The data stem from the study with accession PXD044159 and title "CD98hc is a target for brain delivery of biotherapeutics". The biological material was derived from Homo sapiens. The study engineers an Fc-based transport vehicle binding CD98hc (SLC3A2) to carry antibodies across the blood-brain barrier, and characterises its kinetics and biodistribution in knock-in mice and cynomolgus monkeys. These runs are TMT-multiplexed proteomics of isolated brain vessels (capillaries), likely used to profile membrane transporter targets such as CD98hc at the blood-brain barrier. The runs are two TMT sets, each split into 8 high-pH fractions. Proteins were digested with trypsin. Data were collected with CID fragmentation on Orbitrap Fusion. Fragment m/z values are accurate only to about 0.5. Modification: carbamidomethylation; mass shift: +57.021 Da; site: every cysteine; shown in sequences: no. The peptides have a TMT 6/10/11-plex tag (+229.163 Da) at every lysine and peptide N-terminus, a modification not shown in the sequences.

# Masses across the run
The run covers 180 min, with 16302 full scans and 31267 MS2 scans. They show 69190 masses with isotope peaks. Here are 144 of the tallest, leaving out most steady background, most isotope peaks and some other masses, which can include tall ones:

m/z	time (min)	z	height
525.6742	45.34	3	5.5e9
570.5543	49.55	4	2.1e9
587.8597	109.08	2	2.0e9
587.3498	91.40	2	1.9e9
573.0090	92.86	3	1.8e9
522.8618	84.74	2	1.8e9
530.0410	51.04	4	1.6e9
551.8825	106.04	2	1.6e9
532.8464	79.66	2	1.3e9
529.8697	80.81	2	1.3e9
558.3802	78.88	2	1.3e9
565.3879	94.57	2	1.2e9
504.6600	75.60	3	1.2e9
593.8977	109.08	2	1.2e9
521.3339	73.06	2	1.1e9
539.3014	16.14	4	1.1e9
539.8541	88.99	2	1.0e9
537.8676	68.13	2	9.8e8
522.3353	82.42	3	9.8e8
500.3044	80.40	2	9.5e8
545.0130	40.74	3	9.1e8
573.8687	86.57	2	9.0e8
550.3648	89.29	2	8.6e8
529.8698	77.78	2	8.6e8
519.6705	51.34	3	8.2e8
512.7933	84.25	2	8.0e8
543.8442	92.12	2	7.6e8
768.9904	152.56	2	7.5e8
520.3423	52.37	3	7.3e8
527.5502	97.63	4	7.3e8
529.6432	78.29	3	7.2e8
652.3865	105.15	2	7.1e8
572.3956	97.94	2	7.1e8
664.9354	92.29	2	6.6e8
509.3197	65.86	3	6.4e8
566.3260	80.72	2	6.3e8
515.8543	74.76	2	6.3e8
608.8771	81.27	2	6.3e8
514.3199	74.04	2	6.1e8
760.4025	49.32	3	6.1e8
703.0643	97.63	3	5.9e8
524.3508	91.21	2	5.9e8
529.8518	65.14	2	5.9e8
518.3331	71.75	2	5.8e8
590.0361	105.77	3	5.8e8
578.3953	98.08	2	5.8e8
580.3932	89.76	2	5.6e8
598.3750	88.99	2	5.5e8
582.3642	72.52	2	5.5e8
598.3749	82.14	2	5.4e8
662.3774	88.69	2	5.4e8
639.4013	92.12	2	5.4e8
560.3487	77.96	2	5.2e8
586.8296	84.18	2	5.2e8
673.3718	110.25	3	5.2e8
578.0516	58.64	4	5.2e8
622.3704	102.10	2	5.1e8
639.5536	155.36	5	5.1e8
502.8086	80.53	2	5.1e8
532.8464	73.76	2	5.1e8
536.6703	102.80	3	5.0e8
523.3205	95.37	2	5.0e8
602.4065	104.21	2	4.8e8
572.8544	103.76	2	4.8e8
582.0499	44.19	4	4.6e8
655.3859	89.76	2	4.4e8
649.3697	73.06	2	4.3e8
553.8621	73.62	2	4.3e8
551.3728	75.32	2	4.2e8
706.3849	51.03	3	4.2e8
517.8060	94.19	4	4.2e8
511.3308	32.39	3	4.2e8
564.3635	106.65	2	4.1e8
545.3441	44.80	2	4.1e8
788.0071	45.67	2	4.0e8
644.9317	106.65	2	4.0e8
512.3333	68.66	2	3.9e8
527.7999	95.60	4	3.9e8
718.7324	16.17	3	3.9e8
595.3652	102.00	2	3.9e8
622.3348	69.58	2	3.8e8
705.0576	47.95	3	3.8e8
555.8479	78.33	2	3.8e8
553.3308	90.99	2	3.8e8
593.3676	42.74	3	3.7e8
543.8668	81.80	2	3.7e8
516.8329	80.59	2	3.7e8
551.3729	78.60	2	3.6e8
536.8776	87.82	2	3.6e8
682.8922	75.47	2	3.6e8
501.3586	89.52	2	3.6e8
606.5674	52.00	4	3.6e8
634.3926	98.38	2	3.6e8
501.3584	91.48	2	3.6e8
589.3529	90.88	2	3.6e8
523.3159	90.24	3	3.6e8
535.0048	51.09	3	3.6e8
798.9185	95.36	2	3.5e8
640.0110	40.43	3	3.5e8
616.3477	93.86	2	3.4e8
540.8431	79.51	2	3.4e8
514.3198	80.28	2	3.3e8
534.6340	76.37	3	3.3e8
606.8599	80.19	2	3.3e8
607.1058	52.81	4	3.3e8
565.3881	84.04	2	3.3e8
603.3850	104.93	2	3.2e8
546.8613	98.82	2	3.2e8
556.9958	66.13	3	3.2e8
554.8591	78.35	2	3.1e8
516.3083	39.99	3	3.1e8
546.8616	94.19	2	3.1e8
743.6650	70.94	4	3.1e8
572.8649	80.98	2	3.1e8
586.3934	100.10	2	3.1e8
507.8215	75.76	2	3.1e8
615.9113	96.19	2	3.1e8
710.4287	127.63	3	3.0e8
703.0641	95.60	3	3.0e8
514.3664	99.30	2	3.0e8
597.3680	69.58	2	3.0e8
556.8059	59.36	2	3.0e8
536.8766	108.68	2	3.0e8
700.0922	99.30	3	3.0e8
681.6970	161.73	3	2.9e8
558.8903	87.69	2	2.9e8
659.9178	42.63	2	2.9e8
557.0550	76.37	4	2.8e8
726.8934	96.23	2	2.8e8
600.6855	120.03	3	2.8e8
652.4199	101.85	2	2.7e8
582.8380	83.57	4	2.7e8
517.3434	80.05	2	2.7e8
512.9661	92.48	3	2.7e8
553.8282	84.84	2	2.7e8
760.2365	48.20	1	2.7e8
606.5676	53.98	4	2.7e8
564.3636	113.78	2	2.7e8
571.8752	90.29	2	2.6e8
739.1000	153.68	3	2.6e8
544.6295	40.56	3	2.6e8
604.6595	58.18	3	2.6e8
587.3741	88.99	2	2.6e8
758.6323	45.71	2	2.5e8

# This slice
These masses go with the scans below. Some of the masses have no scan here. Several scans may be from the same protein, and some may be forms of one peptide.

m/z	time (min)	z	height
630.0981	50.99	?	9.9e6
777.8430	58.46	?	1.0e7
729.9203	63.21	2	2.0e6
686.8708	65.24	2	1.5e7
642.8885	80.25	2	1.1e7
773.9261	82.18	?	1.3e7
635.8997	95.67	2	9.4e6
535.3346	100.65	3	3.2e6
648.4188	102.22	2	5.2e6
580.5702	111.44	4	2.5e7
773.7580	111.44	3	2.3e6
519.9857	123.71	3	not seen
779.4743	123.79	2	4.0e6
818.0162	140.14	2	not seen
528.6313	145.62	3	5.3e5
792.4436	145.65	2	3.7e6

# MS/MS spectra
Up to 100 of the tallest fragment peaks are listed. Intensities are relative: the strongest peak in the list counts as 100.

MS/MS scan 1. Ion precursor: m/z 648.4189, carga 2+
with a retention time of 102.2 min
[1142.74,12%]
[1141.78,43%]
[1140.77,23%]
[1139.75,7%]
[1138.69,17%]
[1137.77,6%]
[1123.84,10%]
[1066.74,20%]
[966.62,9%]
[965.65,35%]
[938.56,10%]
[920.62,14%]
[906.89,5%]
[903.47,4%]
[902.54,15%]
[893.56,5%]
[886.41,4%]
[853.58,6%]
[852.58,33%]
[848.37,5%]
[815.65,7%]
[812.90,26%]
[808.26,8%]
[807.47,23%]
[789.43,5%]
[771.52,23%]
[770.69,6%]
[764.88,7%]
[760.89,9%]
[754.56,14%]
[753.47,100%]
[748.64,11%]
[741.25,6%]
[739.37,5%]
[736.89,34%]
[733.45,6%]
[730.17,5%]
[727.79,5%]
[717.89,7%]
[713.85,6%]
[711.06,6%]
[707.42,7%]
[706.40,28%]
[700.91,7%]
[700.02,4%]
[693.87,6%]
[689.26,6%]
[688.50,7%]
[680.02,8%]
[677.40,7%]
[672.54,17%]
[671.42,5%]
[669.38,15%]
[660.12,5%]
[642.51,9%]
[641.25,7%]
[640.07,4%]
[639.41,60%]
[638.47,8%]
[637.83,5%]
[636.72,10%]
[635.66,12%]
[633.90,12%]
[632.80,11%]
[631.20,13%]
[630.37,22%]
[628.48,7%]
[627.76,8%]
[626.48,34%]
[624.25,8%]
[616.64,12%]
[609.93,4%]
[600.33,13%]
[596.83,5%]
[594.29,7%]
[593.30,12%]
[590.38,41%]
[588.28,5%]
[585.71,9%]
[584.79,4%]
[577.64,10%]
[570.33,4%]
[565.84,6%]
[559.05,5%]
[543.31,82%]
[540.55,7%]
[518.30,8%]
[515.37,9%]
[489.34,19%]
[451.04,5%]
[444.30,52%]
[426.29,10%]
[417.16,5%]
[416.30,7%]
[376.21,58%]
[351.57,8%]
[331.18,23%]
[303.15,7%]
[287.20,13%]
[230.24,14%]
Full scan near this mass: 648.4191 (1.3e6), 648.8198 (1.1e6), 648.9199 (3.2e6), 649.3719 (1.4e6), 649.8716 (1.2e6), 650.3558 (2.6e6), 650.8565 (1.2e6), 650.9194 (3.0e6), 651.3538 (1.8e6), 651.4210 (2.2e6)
Labelled peaks: 376.21 y1 +K, 489.34 y2 +L, 590.38 y3 +T, 852.58 y5 +YV, 965.65 y6 +I, 331.18 b1 +T, 444.30 b2 +I, 706.40 b4 +YV, 807.47 b5 +T, 920.62 b6 +L, 671.42 y4-H2O, 426.29 b2-H2O, 688.50 b4-H2O, 789.43 b5-H2O, 902.54 b6-H2O, 303.15 a1, 416.30 a2, 639.41 precursor-H2O(2+), 707.42 b4 iso1, 853.58 y5 iso1, 903.47 b6-H2O iso1, 966.62 y6 iso1
Candidate: TIYVTLK
Match probability: 95%
From: Serine protease FAM111A (FAM111A, Q96PZ2)

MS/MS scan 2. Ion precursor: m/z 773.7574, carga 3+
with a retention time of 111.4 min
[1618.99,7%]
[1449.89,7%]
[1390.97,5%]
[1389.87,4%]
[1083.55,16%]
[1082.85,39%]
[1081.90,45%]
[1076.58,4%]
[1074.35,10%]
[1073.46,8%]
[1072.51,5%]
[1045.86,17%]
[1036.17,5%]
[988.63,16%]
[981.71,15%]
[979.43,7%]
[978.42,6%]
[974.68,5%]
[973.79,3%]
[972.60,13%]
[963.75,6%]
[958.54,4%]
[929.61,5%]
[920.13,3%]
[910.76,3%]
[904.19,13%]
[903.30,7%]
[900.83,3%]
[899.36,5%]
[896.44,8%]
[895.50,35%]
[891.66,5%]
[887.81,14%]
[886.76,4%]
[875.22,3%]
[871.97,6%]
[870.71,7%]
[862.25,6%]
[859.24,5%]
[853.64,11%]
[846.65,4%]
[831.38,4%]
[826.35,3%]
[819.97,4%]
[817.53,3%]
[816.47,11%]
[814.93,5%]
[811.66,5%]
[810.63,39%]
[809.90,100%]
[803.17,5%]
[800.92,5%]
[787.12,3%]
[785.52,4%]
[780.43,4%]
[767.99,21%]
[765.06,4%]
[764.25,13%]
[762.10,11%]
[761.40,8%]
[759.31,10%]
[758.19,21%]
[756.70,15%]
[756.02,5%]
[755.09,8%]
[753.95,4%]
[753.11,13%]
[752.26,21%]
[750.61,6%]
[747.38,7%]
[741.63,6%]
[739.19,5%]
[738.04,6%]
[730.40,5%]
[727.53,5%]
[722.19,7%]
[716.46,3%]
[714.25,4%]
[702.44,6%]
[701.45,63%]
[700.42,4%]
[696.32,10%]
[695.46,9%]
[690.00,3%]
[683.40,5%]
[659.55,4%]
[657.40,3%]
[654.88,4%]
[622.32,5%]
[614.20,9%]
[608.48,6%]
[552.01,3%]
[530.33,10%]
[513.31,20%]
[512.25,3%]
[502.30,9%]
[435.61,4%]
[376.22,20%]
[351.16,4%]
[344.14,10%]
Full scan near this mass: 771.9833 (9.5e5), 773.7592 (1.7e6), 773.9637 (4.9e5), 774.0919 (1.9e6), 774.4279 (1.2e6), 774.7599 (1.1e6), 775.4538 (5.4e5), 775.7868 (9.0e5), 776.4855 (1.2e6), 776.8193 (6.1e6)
Labelled peaks: 376.22 y1 +K, 513.31 y2 +H, 701.45 y4 +ST, 351.16 y4(2+), 816.47 y5 +D, 929.61 y6 +L, 1076.58 y7 +F, 1449.89 y10 +PYL, 895.50 y13(2+) +PSR, 988.63 y14(2+) +W, 344.14 b1 +N, 622.32 b8(2+), 752.26 b10(2+) +FL, 1618.99 b11 +D, 809.90 b11(2+), 853.64 b12(2+) +S, 904.19 b13(2+) +T, 972.60 b14(2+) +H, 683.40 y4-H2O, 512.25 b2-H2O, 502.30 a2, 696.32 b4-H2O or b9(2+), 767.99 precursor-H2O(3+), 702.44 y4 iso1, 817.53 y5 iso1
Candidate: NWPSRPYLFLDSTHK
Match probability: 99%
From: Unconventional myosin-Ib (MYO1B, O43795)

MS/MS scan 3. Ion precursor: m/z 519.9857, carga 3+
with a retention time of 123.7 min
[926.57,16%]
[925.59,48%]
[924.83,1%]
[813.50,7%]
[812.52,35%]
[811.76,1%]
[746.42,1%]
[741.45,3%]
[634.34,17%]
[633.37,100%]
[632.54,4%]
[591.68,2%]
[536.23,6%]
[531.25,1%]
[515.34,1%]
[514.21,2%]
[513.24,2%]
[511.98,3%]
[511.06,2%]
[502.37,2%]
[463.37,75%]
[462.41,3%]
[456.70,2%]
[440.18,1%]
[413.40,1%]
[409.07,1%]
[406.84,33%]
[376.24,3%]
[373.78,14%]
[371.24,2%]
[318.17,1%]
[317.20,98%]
Labelled peaks: 376.24 y1 +K, 536.23 y2 +C, 633.37 y3 +P, 373.78 y4(2+) +L, 317.20 b1 +S, 741.45 b5, 812.52 b6 +A, 406.84 b6(2+), 925.59 b7 +L, 463.37 b7(2+), 511.98 b8(2+) +P, 634.34 y3 iso1, 813.50 b6 iso1, 926.57 b7 iso1
Candidate: SITPLALPCK
Match probability: 99%
From: Tensin-3 (TNS3, Q68CZ2)

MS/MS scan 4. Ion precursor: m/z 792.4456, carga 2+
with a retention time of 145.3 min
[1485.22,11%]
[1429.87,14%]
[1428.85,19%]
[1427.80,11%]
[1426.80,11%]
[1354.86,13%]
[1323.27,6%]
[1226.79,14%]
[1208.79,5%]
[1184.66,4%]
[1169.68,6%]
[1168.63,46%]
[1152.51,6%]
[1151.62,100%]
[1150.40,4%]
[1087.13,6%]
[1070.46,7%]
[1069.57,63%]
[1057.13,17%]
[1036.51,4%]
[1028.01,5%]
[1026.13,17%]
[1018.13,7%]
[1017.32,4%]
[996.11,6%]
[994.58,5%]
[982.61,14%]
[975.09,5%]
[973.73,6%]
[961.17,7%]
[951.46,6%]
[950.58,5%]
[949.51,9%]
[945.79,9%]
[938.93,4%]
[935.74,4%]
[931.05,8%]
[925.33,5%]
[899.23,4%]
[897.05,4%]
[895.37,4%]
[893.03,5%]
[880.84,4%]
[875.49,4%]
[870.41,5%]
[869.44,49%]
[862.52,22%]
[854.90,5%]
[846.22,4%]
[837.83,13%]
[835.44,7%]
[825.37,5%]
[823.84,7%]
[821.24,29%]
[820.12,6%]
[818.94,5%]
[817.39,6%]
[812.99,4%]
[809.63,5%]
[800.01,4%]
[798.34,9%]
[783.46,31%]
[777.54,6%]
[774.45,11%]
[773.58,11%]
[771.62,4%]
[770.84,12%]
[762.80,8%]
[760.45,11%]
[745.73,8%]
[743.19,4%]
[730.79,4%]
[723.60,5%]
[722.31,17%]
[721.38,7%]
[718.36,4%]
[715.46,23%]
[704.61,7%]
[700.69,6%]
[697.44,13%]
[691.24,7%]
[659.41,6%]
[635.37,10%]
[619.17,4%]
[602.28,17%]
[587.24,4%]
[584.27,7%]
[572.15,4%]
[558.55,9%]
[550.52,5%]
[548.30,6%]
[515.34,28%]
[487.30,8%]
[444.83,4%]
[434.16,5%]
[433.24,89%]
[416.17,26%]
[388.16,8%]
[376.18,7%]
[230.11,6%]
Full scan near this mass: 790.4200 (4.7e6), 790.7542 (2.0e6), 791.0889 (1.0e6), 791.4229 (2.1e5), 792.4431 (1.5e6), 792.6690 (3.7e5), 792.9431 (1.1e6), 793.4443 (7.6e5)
Labelled peaks: 376.18 y1 +K, 433.24 y2 +G, 548.30 y3 +D, 635.37 y4 +S, 722.31 y5 +S, 869.44 y6 +F, 982.61 y7 +I, 1069.57 y8 +S, 1168.63 y9 +V, 416.17 b1 +W, 515.34 b2 +V, 602.28 b3 +S, 715.46 b4 +I, 862.52 b5 +F, 949.51 b6 +S, 1036.51 b7 +S, 1151.62 b8 +D, 584.27 b3-H2O, 697.44 b4-H2O, 388.16 a1, 487.30 a2, 783.46 precursor-H2O(2+), 434.16 y2 iso1, 870.41 y6 iso1, 950.58 b6 iso1, 1070.46 y8 iso1, 1152.51 b8 iso1, 1169.68 y9 iso1
Candidate: WVSIFSSDGK
Match probability: 99%
From: Tripartite motif-containing protein 2 (TRIM2, Q9C040)

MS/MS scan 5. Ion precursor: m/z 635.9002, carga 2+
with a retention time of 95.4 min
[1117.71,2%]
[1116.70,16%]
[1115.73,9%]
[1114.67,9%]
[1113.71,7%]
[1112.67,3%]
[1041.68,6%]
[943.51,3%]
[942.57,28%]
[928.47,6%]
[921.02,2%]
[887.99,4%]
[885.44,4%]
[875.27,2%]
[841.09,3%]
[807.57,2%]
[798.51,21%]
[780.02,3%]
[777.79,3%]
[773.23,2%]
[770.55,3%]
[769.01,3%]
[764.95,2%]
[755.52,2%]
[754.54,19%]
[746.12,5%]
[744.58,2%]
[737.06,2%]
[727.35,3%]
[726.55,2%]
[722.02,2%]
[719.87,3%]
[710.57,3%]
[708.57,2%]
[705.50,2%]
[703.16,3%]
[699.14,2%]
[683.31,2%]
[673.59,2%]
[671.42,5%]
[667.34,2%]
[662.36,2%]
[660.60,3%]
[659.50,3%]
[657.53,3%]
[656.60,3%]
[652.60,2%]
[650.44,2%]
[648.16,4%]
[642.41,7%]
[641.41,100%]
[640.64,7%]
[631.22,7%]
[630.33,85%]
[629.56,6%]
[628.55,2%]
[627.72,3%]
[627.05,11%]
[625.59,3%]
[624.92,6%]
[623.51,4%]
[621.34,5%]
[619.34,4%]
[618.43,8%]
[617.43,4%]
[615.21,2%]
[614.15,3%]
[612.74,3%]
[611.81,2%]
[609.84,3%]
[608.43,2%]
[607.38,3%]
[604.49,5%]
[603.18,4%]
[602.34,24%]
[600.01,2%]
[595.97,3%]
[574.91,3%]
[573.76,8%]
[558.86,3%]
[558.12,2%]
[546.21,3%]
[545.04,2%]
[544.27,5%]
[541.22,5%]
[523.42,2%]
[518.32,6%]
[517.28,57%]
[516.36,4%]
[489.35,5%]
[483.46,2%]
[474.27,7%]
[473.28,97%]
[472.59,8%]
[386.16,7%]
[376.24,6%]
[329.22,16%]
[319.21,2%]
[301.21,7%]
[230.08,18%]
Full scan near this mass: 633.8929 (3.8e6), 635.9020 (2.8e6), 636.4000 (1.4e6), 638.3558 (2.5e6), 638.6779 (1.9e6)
Labelled peaks: 376.24 y1 +K, 473.28 y2 +P, 544.27 y3 +A, 641.41 y4 +P, 754.54 y5 +I, 885.44 y6 +M, 942.57 y7 +G, 329.22 b1 +V, 386.16 b2 +G, 517.28 b3 +M, 630.33 b4 +I, 727.35 b5 +P, 798.51 b6 +A, 301.21 a1, 489.35 a3, 602.34 a4, 627.05 precursor-H2O(2+), 474.27 y2 iso1, 518.32 b3 iso1, 631.22 b4 iso1, 642.41 y4 iso1, 755.52 y5 iso1, 943.51 y7 iso1
Candidate: VGMIPAPK
Match probability: 99%
From: SURP and G-patch domain-containing protein 2 (SUGP2, Q8IX01)

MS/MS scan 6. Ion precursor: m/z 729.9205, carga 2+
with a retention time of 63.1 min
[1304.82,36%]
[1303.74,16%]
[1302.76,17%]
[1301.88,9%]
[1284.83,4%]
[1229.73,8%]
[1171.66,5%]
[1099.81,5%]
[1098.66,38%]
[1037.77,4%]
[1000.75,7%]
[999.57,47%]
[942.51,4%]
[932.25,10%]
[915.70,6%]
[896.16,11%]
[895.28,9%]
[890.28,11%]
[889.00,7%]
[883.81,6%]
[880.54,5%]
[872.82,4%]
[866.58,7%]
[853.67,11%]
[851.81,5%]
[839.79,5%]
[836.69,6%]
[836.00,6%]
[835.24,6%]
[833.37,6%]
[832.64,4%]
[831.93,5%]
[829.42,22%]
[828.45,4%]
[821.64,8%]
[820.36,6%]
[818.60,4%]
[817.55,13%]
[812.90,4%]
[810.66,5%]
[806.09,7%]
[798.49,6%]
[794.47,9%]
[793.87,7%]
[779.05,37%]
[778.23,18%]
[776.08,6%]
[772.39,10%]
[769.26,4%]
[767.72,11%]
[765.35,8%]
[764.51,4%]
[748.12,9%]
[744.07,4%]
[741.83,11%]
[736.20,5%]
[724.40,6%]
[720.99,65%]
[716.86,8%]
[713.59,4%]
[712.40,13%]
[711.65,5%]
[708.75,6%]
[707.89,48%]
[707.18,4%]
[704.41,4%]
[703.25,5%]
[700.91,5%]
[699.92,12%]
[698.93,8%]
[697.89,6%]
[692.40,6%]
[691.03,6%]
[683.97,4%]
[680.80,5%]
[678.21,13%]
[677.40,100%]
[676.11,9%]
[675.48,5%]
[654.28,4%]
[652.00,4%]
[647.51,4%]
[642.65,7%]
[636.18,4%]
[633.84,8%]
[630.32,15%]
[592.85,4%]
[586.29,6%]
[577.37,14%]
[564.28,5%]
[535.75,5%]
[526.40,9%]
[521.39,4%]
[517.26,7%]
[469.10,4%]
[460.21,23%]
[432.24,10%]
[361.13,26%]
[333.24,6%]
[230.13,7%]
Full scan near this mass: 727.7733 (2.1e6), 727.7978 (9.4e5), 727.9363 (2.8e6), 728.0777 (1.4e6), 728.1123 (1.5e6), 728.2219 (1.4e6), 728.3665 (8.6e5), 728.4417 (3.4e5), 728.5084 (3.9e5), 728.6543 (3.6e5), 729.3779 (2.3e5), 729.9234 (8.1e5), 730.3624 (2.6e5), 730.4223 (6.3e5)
Labelled peaks: 526.40 y4, 829.42 y7 +TTT, 942.51 y8 +L, 999.57 y9 +G, 1098.66 y10 +V, 361.13 b1 +M, 460.21 b2 +V, 517.26 b3 +G, 630.32 b4 +L, 1171.66 b9, 333.24 a1, 432.24 a2, 720.99 precursor-H2O(2+), 1000.75 y9 iso1, 1099.81 y10 iso1
Candidate: MVGLTTTHTLR
Match probability: 99%
From: EPM2A-interacting protein 1 (EPM2AIP1, Q7L775)

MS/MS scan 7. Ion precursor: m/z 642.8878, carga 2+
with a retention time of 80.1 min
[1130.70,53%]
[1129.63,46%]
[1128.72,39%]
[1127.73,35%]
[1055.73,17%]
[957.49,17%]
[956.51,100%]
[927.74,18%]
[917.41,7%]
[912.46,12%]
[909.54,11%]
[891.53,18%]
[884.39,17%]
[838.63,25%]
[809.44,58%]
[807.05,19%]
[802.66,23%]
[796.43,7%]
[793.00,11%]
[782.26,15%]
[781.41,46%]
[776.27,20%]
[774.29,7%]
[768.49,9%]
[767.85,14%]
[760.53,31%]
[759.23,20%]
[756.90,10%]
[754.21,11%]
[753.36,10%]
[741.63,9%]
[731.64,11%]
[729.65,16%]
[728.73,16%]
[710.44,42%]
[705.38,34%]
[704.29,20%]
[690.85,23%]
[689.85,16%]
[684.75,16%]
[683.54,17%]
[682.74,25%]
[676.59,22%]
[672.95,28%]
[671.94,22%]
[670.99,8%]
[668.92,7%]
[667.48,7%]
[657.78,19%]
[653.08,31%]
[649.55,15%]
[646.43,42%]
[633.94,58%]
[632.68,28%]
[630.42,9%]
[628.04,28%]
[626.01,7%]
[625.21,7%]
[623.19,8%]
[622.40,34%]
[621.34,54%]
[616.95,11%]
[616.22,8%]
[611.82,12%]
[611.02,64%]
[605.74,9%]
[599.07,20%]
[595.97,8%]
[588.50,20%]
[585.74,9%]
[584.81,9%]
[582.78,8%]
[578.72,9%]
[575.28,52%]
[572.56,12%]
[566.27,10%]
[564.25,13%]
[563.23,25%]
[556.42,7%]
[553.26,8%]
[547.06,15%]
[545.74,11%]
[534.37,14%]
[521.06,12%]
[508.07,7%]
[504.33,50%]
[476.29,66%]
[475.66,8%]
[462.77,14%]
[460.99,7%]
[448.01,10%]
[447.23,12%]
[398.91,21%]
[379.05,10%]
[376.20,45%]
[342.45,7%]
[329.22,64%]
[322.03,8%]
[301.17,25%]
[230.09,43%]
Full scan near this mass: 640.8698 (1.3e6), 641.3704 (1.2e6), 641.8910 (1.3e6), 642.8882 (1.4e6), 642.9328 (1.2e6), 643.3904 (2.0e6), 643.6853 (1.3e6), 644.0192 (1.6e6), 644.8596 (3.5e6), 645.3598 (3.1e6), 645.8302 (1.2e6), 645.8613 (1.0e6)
Labelled peaks: 376.20 y1 +K, 447.23 y2 +A, 504.33 y3 +G, 575.28 y4 +A, 646.43 y5 +A, 809.44 y6 +Y, 956.51 y7 +F, 329.22 b1 +V, 476.29 b2 +F, 710.44 b4 +YA, 781.41 b5 +A, 909.54 b7 +GA, 621.34 b3-H2O, 891.53 b7-H2O, 301.17 a1, 633.94 precursor-H2O(2+), 782.26 b5 iso1, 957.49 y7 iso1
Candidate: VFYAAGAK
Match probability: 99%
From: Dehydrogenase/reductase SDR family member 7B (DHRS7B, Q6IAN0)

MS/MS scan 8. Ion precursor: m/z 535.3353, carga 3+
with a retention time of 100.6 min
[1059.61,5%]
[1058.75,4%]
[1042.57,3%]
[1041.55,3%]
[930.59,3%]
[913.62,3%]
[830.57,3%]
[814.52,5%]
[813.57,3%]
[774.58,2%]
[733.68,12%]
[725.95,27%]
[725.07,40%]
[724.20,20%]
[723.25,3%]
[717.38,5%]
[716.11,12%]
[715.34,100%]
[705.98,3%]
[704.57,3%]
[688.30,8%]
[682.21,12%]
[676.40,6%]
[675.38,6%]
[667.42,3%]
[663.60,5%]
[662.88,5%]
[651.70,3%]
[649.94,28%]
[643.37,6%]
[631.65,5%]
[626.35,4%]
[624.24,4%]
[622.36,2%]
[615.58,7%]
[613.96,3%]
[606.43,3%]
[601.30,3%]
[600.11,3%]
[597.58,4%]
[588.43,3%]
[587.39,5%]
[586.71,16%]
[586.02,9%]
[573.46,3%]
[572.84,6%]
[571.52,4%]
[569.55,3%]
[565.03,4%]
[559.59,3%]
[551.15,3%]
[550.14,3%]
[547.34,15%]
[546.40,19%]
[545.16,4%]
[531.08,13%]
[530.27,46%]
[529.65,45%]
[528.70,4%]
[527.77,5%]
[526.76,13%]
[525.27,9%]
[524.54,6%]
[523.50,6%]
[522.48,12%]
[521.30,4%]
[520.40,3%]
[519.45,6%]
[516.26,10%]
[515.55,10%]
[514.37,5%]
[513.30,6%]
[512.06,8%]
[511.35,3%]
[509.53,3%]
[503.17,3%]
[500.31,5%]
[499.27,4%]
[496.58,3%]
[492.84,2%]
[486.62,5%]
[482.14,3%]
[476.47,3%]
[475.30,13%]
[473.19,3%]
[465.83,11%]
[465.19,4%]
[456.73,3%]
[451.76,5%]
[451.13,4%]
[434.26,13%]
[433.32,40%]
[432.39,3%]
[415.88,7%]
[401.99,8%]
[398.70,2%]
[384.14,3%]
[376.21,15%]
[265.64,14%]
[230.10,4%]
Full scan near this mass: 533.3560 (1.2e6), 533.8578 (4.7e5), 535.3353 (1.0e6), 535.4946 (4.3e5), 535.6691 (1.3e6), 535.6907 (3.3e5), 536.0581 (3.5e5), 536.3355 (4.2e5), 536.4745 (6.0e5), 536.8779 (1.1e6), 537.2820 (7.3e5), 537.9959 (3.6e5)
Labelled peaks: 376.21 y1 +K, 433.32 y2 +G, 546.40 y3 +I, 675.38 y4 +E, 774.58 y5 +V, 499.27 b2 +LR, 830.57 b5 +PSF, 1058.75 b7 +VE, 530.27 b7(2+), 586.71 b8(2+) +I, 434.26 y2 iso1
Candidate: LRPSFVEIGK
Match probability: 99%
From: Dual specificity testis-specific protein kinase 2 (TESK2, Q96S53)

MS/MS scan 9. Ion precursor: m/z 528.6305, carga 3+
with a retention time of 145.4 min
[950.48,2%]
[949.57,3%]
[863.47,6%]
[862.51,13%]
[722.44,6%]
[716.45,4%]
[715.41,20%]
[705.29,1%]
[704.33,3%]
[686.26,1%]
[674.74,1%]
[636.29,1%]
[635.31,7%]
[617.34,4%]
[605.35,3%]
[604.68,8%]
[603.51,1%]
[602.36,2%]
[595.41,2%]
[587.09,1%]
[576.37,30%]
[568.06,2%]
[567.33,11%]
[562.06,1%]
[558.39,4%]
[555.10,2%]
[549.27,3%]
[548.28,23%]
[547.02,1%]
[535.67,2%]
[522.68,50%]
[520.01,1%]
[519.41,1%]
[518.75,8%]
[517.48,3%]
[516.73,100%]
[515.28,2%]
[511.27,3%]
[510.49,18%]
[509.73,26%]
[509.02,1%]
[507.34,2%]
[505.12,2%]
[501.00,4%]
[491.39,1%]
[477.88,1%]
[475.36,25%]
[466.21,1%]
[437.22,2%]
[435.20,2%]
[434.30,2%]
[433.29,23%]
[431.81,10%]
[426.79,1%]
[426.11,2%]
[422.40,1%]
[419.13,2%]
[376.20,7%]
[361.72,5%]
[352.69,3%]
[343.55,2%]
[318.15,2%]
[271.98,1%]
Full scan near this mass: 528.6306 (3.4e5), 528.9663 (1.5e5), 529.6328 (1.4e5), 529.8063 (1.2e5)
The same neutral mass as scan 4, in a different charge state and at about the same time. Shared peaks include that scan's b4, b5, b6, y1, y2, y3, y4 and y5.
Labelled peaks: 376.20 y1 +K, 433.29 y2 +G, 548.28 y3 +D, 635.31 y4 +S, 722.44 y5 +S, 361.72 y5(2+), 602.36 b3 +WVS, 715.41 b4 +I, 862.51 b5 +F, 431.81 b5(2+), 949.57 b6 +S, 475.36 b6(2+), 518.75 b7(2+) +S, 576.37 b8(2+) +D, 604.68 b9(2+) +G, 617.34 y4-H2O, 704.33 y5-H2O, 352.69 y5-H2O(2+), 509.73 b7-H2O(2+), 567.33 b8-H2O(2+), 522.68 precursor-H2O(3+), 434.30 y2 iso1, 549.27 y3 iso1, 603.51 b3 iso1, 636.29 y4 iso1, 705.29 y5-H2O iso1, 716.45 b4 iso1, 863.47 b5 iso1, 950.48 b6 iso1
Candidate: WVSIFSSDGK
Match probability: 99%
From: Tripartite motif-containing protein 2 (TRIM2, Q9C040)

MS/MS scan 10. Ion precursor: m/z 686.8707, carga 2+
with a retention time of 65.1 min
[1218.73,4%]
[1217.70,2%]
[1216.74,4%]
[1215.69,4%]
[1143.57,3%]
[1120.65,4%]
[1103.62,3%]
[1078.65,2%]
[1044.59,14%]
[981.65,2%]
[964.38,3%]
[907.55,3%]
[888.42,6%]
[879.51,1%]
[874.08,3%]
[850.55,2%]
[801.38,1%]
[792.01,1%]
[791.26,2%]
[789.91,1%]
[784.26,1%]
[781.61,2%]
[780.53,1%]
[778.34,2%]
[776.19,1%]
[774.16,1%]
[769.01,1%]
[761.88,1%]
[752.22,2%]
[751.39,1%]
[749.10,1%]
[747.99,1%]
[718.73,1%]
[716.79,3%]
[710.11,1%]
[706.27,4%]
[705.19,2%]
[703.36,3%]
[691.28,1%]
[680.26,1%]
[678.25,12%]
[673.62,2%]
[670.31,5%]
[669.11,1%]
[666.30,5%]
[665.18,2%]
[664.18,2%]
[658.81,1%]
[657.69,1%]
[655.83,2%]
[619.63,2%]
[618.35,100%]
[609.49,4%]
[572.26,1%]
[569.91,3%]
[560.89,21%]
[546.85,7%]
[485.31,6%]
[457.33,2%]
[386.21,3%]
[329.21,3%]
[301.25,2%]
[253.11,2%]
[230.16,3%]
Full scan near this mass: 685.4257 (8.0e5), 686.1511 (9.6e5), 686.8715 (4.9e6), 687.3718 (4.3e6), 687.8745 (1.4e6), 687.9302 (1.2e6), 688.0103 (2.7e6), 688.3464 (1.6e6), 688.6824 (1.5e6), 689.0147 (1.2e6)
Labelled peaks: 253.11 y2 +PH, 670.31 y5 +FNR, 888.42 y7 +SM, 1044.59 y9 +GV, 329.21 b1 +V, 386.21 b2 +G, 485.31 b3 +V, 703.36 b5 +SM, 850.55 b6 +F, 964.38 b7 +N, 1120.65 b8 +R, 560.89 b8(2+), 1103.62 b8-NH3, 301.25 a1
Candidate: VGVSMFNRPH
Match probability: 99%
From: Transmembrane protein 14C (TMEM14C, Q9P0S9)

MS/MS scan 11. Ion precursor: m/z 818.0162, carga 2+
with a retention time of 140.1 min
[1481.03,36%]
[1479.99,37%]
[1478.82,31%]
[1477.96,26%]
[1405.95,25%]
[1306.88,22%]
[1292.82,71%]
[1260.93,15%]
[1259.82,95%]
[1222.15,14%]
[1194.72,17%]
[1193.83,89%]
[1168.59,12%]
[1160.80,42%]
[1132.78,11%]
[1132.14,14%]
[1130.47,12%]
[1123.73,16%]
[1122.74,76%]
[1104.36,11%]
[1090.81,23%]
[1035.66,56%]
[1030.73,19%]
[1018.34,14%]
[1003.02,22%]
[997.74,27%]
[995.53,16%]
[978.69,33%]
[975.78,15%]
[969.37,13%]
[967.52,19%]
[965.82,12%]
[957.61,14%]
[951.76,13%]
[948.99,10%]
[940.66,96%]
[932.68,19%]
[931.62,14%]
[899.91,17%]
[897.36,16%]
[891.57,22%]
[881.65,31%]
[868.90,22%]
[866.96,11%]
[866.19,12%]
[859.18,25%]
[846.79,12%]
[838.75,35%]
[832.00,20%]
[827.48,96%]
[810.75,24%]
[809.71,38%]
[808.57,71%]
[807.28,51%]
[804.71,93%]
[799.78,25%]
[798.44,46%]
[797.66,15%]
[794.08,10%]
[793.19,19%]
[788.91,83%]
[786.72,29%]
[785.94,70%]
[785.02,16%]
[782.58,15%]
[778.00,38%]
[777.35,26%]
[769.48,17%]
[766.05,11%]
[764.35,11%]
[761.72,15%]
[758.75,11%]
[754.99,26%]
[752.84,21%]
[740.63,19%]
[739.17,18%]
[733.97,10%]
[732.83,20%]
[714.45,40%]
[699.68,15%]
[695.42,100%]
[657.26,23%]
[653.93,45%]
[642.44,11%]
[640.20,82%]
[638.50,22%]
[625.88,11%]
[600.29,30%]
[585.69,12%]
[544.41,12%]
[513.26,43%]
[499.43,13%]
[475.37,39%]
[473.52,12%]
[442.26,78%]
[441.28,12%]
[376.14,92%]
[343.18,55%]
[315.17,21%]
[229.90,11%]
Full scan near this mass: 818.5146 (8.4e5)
Labelled peaks: 475.37 y2 +VK, 638.50 y3 +Y, 695.42 y4 +G, 808.57 y5 +I, 978.69 y7 +GI, 1035.66 y8 +G, 1122.74 y9 +S, 1193.83 y10 +A, 1292.82 y11 +V, 343.18 b1 +L, 442.26 b2 +V, 513.26 b3 +A, 600.29 b4 +S, 714.45 b6 +GG, 827.48 b7 +I, 940.66 b8 +I, 997.74 b9 +G, 1160.80 b10 +Y, 1259.82 b11 +V, 809.71 y5 iso1, 1123.73 y9 iso1, 1194.72 y10 iso1, 1260.93 b11 iso1
Candidate: LVASGGIIGYVK
Match probability: 99%
From: Transmembrane protein 14C (TMEM14C, Q9P0S9)

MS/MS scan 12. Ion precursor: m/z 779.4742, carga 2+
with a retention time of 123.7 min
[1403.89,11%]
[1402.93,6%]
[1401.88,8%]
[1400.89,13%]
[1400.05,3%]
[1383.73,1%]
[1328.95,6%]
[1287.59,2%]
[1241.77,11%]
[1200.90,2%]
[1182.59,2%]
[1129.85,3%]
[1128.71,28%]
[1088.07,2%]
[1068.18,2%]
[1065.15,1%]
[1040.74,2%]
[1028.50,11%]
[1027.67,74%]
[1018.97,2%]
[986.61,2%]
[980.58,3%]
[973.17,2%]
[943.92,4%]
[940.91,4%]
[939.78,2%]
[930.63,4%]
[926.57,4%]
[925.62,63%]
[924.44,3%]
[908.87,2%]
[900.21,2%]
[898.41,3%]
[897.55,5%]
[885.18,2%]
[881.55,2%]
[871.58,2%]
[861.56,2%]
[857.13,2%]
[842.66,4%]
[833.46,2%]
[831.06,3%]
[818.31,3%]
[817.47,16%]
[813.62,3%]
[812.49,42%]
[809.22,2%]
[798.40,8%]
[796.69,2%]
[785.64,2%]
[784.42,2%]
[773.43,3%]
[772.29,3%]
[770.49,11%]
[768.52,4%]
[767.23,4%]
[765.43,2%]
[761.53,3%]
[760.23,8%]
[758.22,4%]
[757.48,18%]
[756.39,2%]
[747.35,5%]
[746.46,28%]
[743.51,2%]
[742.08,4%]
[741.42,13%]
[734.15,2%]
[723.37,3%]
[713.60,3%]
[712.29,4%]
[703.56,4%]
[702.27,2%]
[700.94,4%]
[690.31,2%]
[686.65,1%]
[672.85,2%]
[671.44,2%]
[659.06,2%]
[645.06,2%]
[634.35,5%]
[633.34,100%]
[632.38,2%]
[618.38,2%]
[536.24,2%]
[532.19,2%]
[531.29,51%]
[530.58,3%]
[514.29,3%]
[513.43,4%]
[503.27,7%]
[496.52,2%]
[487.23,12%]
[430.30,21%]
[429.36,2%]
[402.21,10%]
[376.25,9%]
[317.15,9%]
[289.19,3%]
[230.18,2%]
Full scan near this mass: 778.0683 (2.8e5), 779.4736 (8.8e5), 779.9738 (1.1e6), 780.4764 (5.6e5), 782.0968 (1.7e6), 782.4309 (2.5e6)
Same neutral mass as scan 3, at another charge and at about the same time. Shared peaks include scan 3's b1, b5, b6, b7, y1, y2 and y3.
Labelled peaks: 376.25 y1 +K, 536.24 y2 +C, 633.34 y3 +P, 746.46 y4 +L, 817.47 y5 +A, 930.63 y6 +L, 1027.67 y7 +P, 1128.71 y8 +T, 1241.77 y9 +I, 317.15 b1 +S, 430.30 b2 +I, 531.29 b3 +T, 741.42 b5 +PL, 812.49 b6 +A, 925.62 b7 +L, 1182.59 b9 +PC, 513.43 b3-H2O, 723.37 b5-H2O, 289.19 a1, 402.21 a2, 503.27 a3, 897.55 a7, 770.49 precursor-H2O(2+), 532.19 b3 iso1, 634.35 y3 iso1, 747.35 y4 iso1, 813.62 b6 iso1, 818.31 y5 iso1, 926.57 b7 iso1, 1028.50 y7 iso1, 1129.85 y8 iso1
Candidate: SITPLALPCK
Match probability: 99%
From: Tensin-3 (TNS3, Q68CZ2)

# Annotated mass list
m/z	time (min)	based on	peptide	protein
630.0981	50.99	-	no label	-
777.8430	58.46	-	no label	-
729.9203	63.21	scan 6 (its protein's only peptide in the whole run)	MVGLTTTHTLR	EPM2AIP1 (rests on one peptide)
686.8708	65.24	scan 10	VGVSMFNRPH	TMEM14C
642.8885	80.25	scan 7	VFYAAGAK	DHRS7B
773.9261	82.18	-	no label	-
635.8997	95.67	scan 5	VGMIPAPK	SUGP2
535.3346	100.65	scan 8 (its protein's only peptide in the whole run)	LRPSFVEIGK	TESK2 (rests on one peptide)
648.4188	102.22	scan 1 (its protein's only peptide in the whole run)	TIYVTLK	FAM111A (rests on one peptide)
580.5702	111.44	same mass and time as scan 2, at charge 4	NWPSRPYLFLDSTHK	MYO1B
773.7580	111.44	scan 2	NWPSRPYLFLDSTHK	MYO1B
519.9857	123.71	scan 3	SITPLALPCK	TNS3
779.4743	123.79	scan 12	SITPLALPCK	TNS3
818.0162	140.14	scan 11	LVASGGIIGYVK	TMEM14C
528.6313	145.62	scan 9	WVSIFSSDGK	TRIM2
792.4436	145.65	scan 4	WVSIFSSDGK	TRIM2

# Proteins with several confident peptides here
- Scans 10 and 11: 2 peptides of Transmembrane protein 14C (TMEM14C, Q9P0S9). These scans cover residues 20-31 and 103-112 of its 112 residues.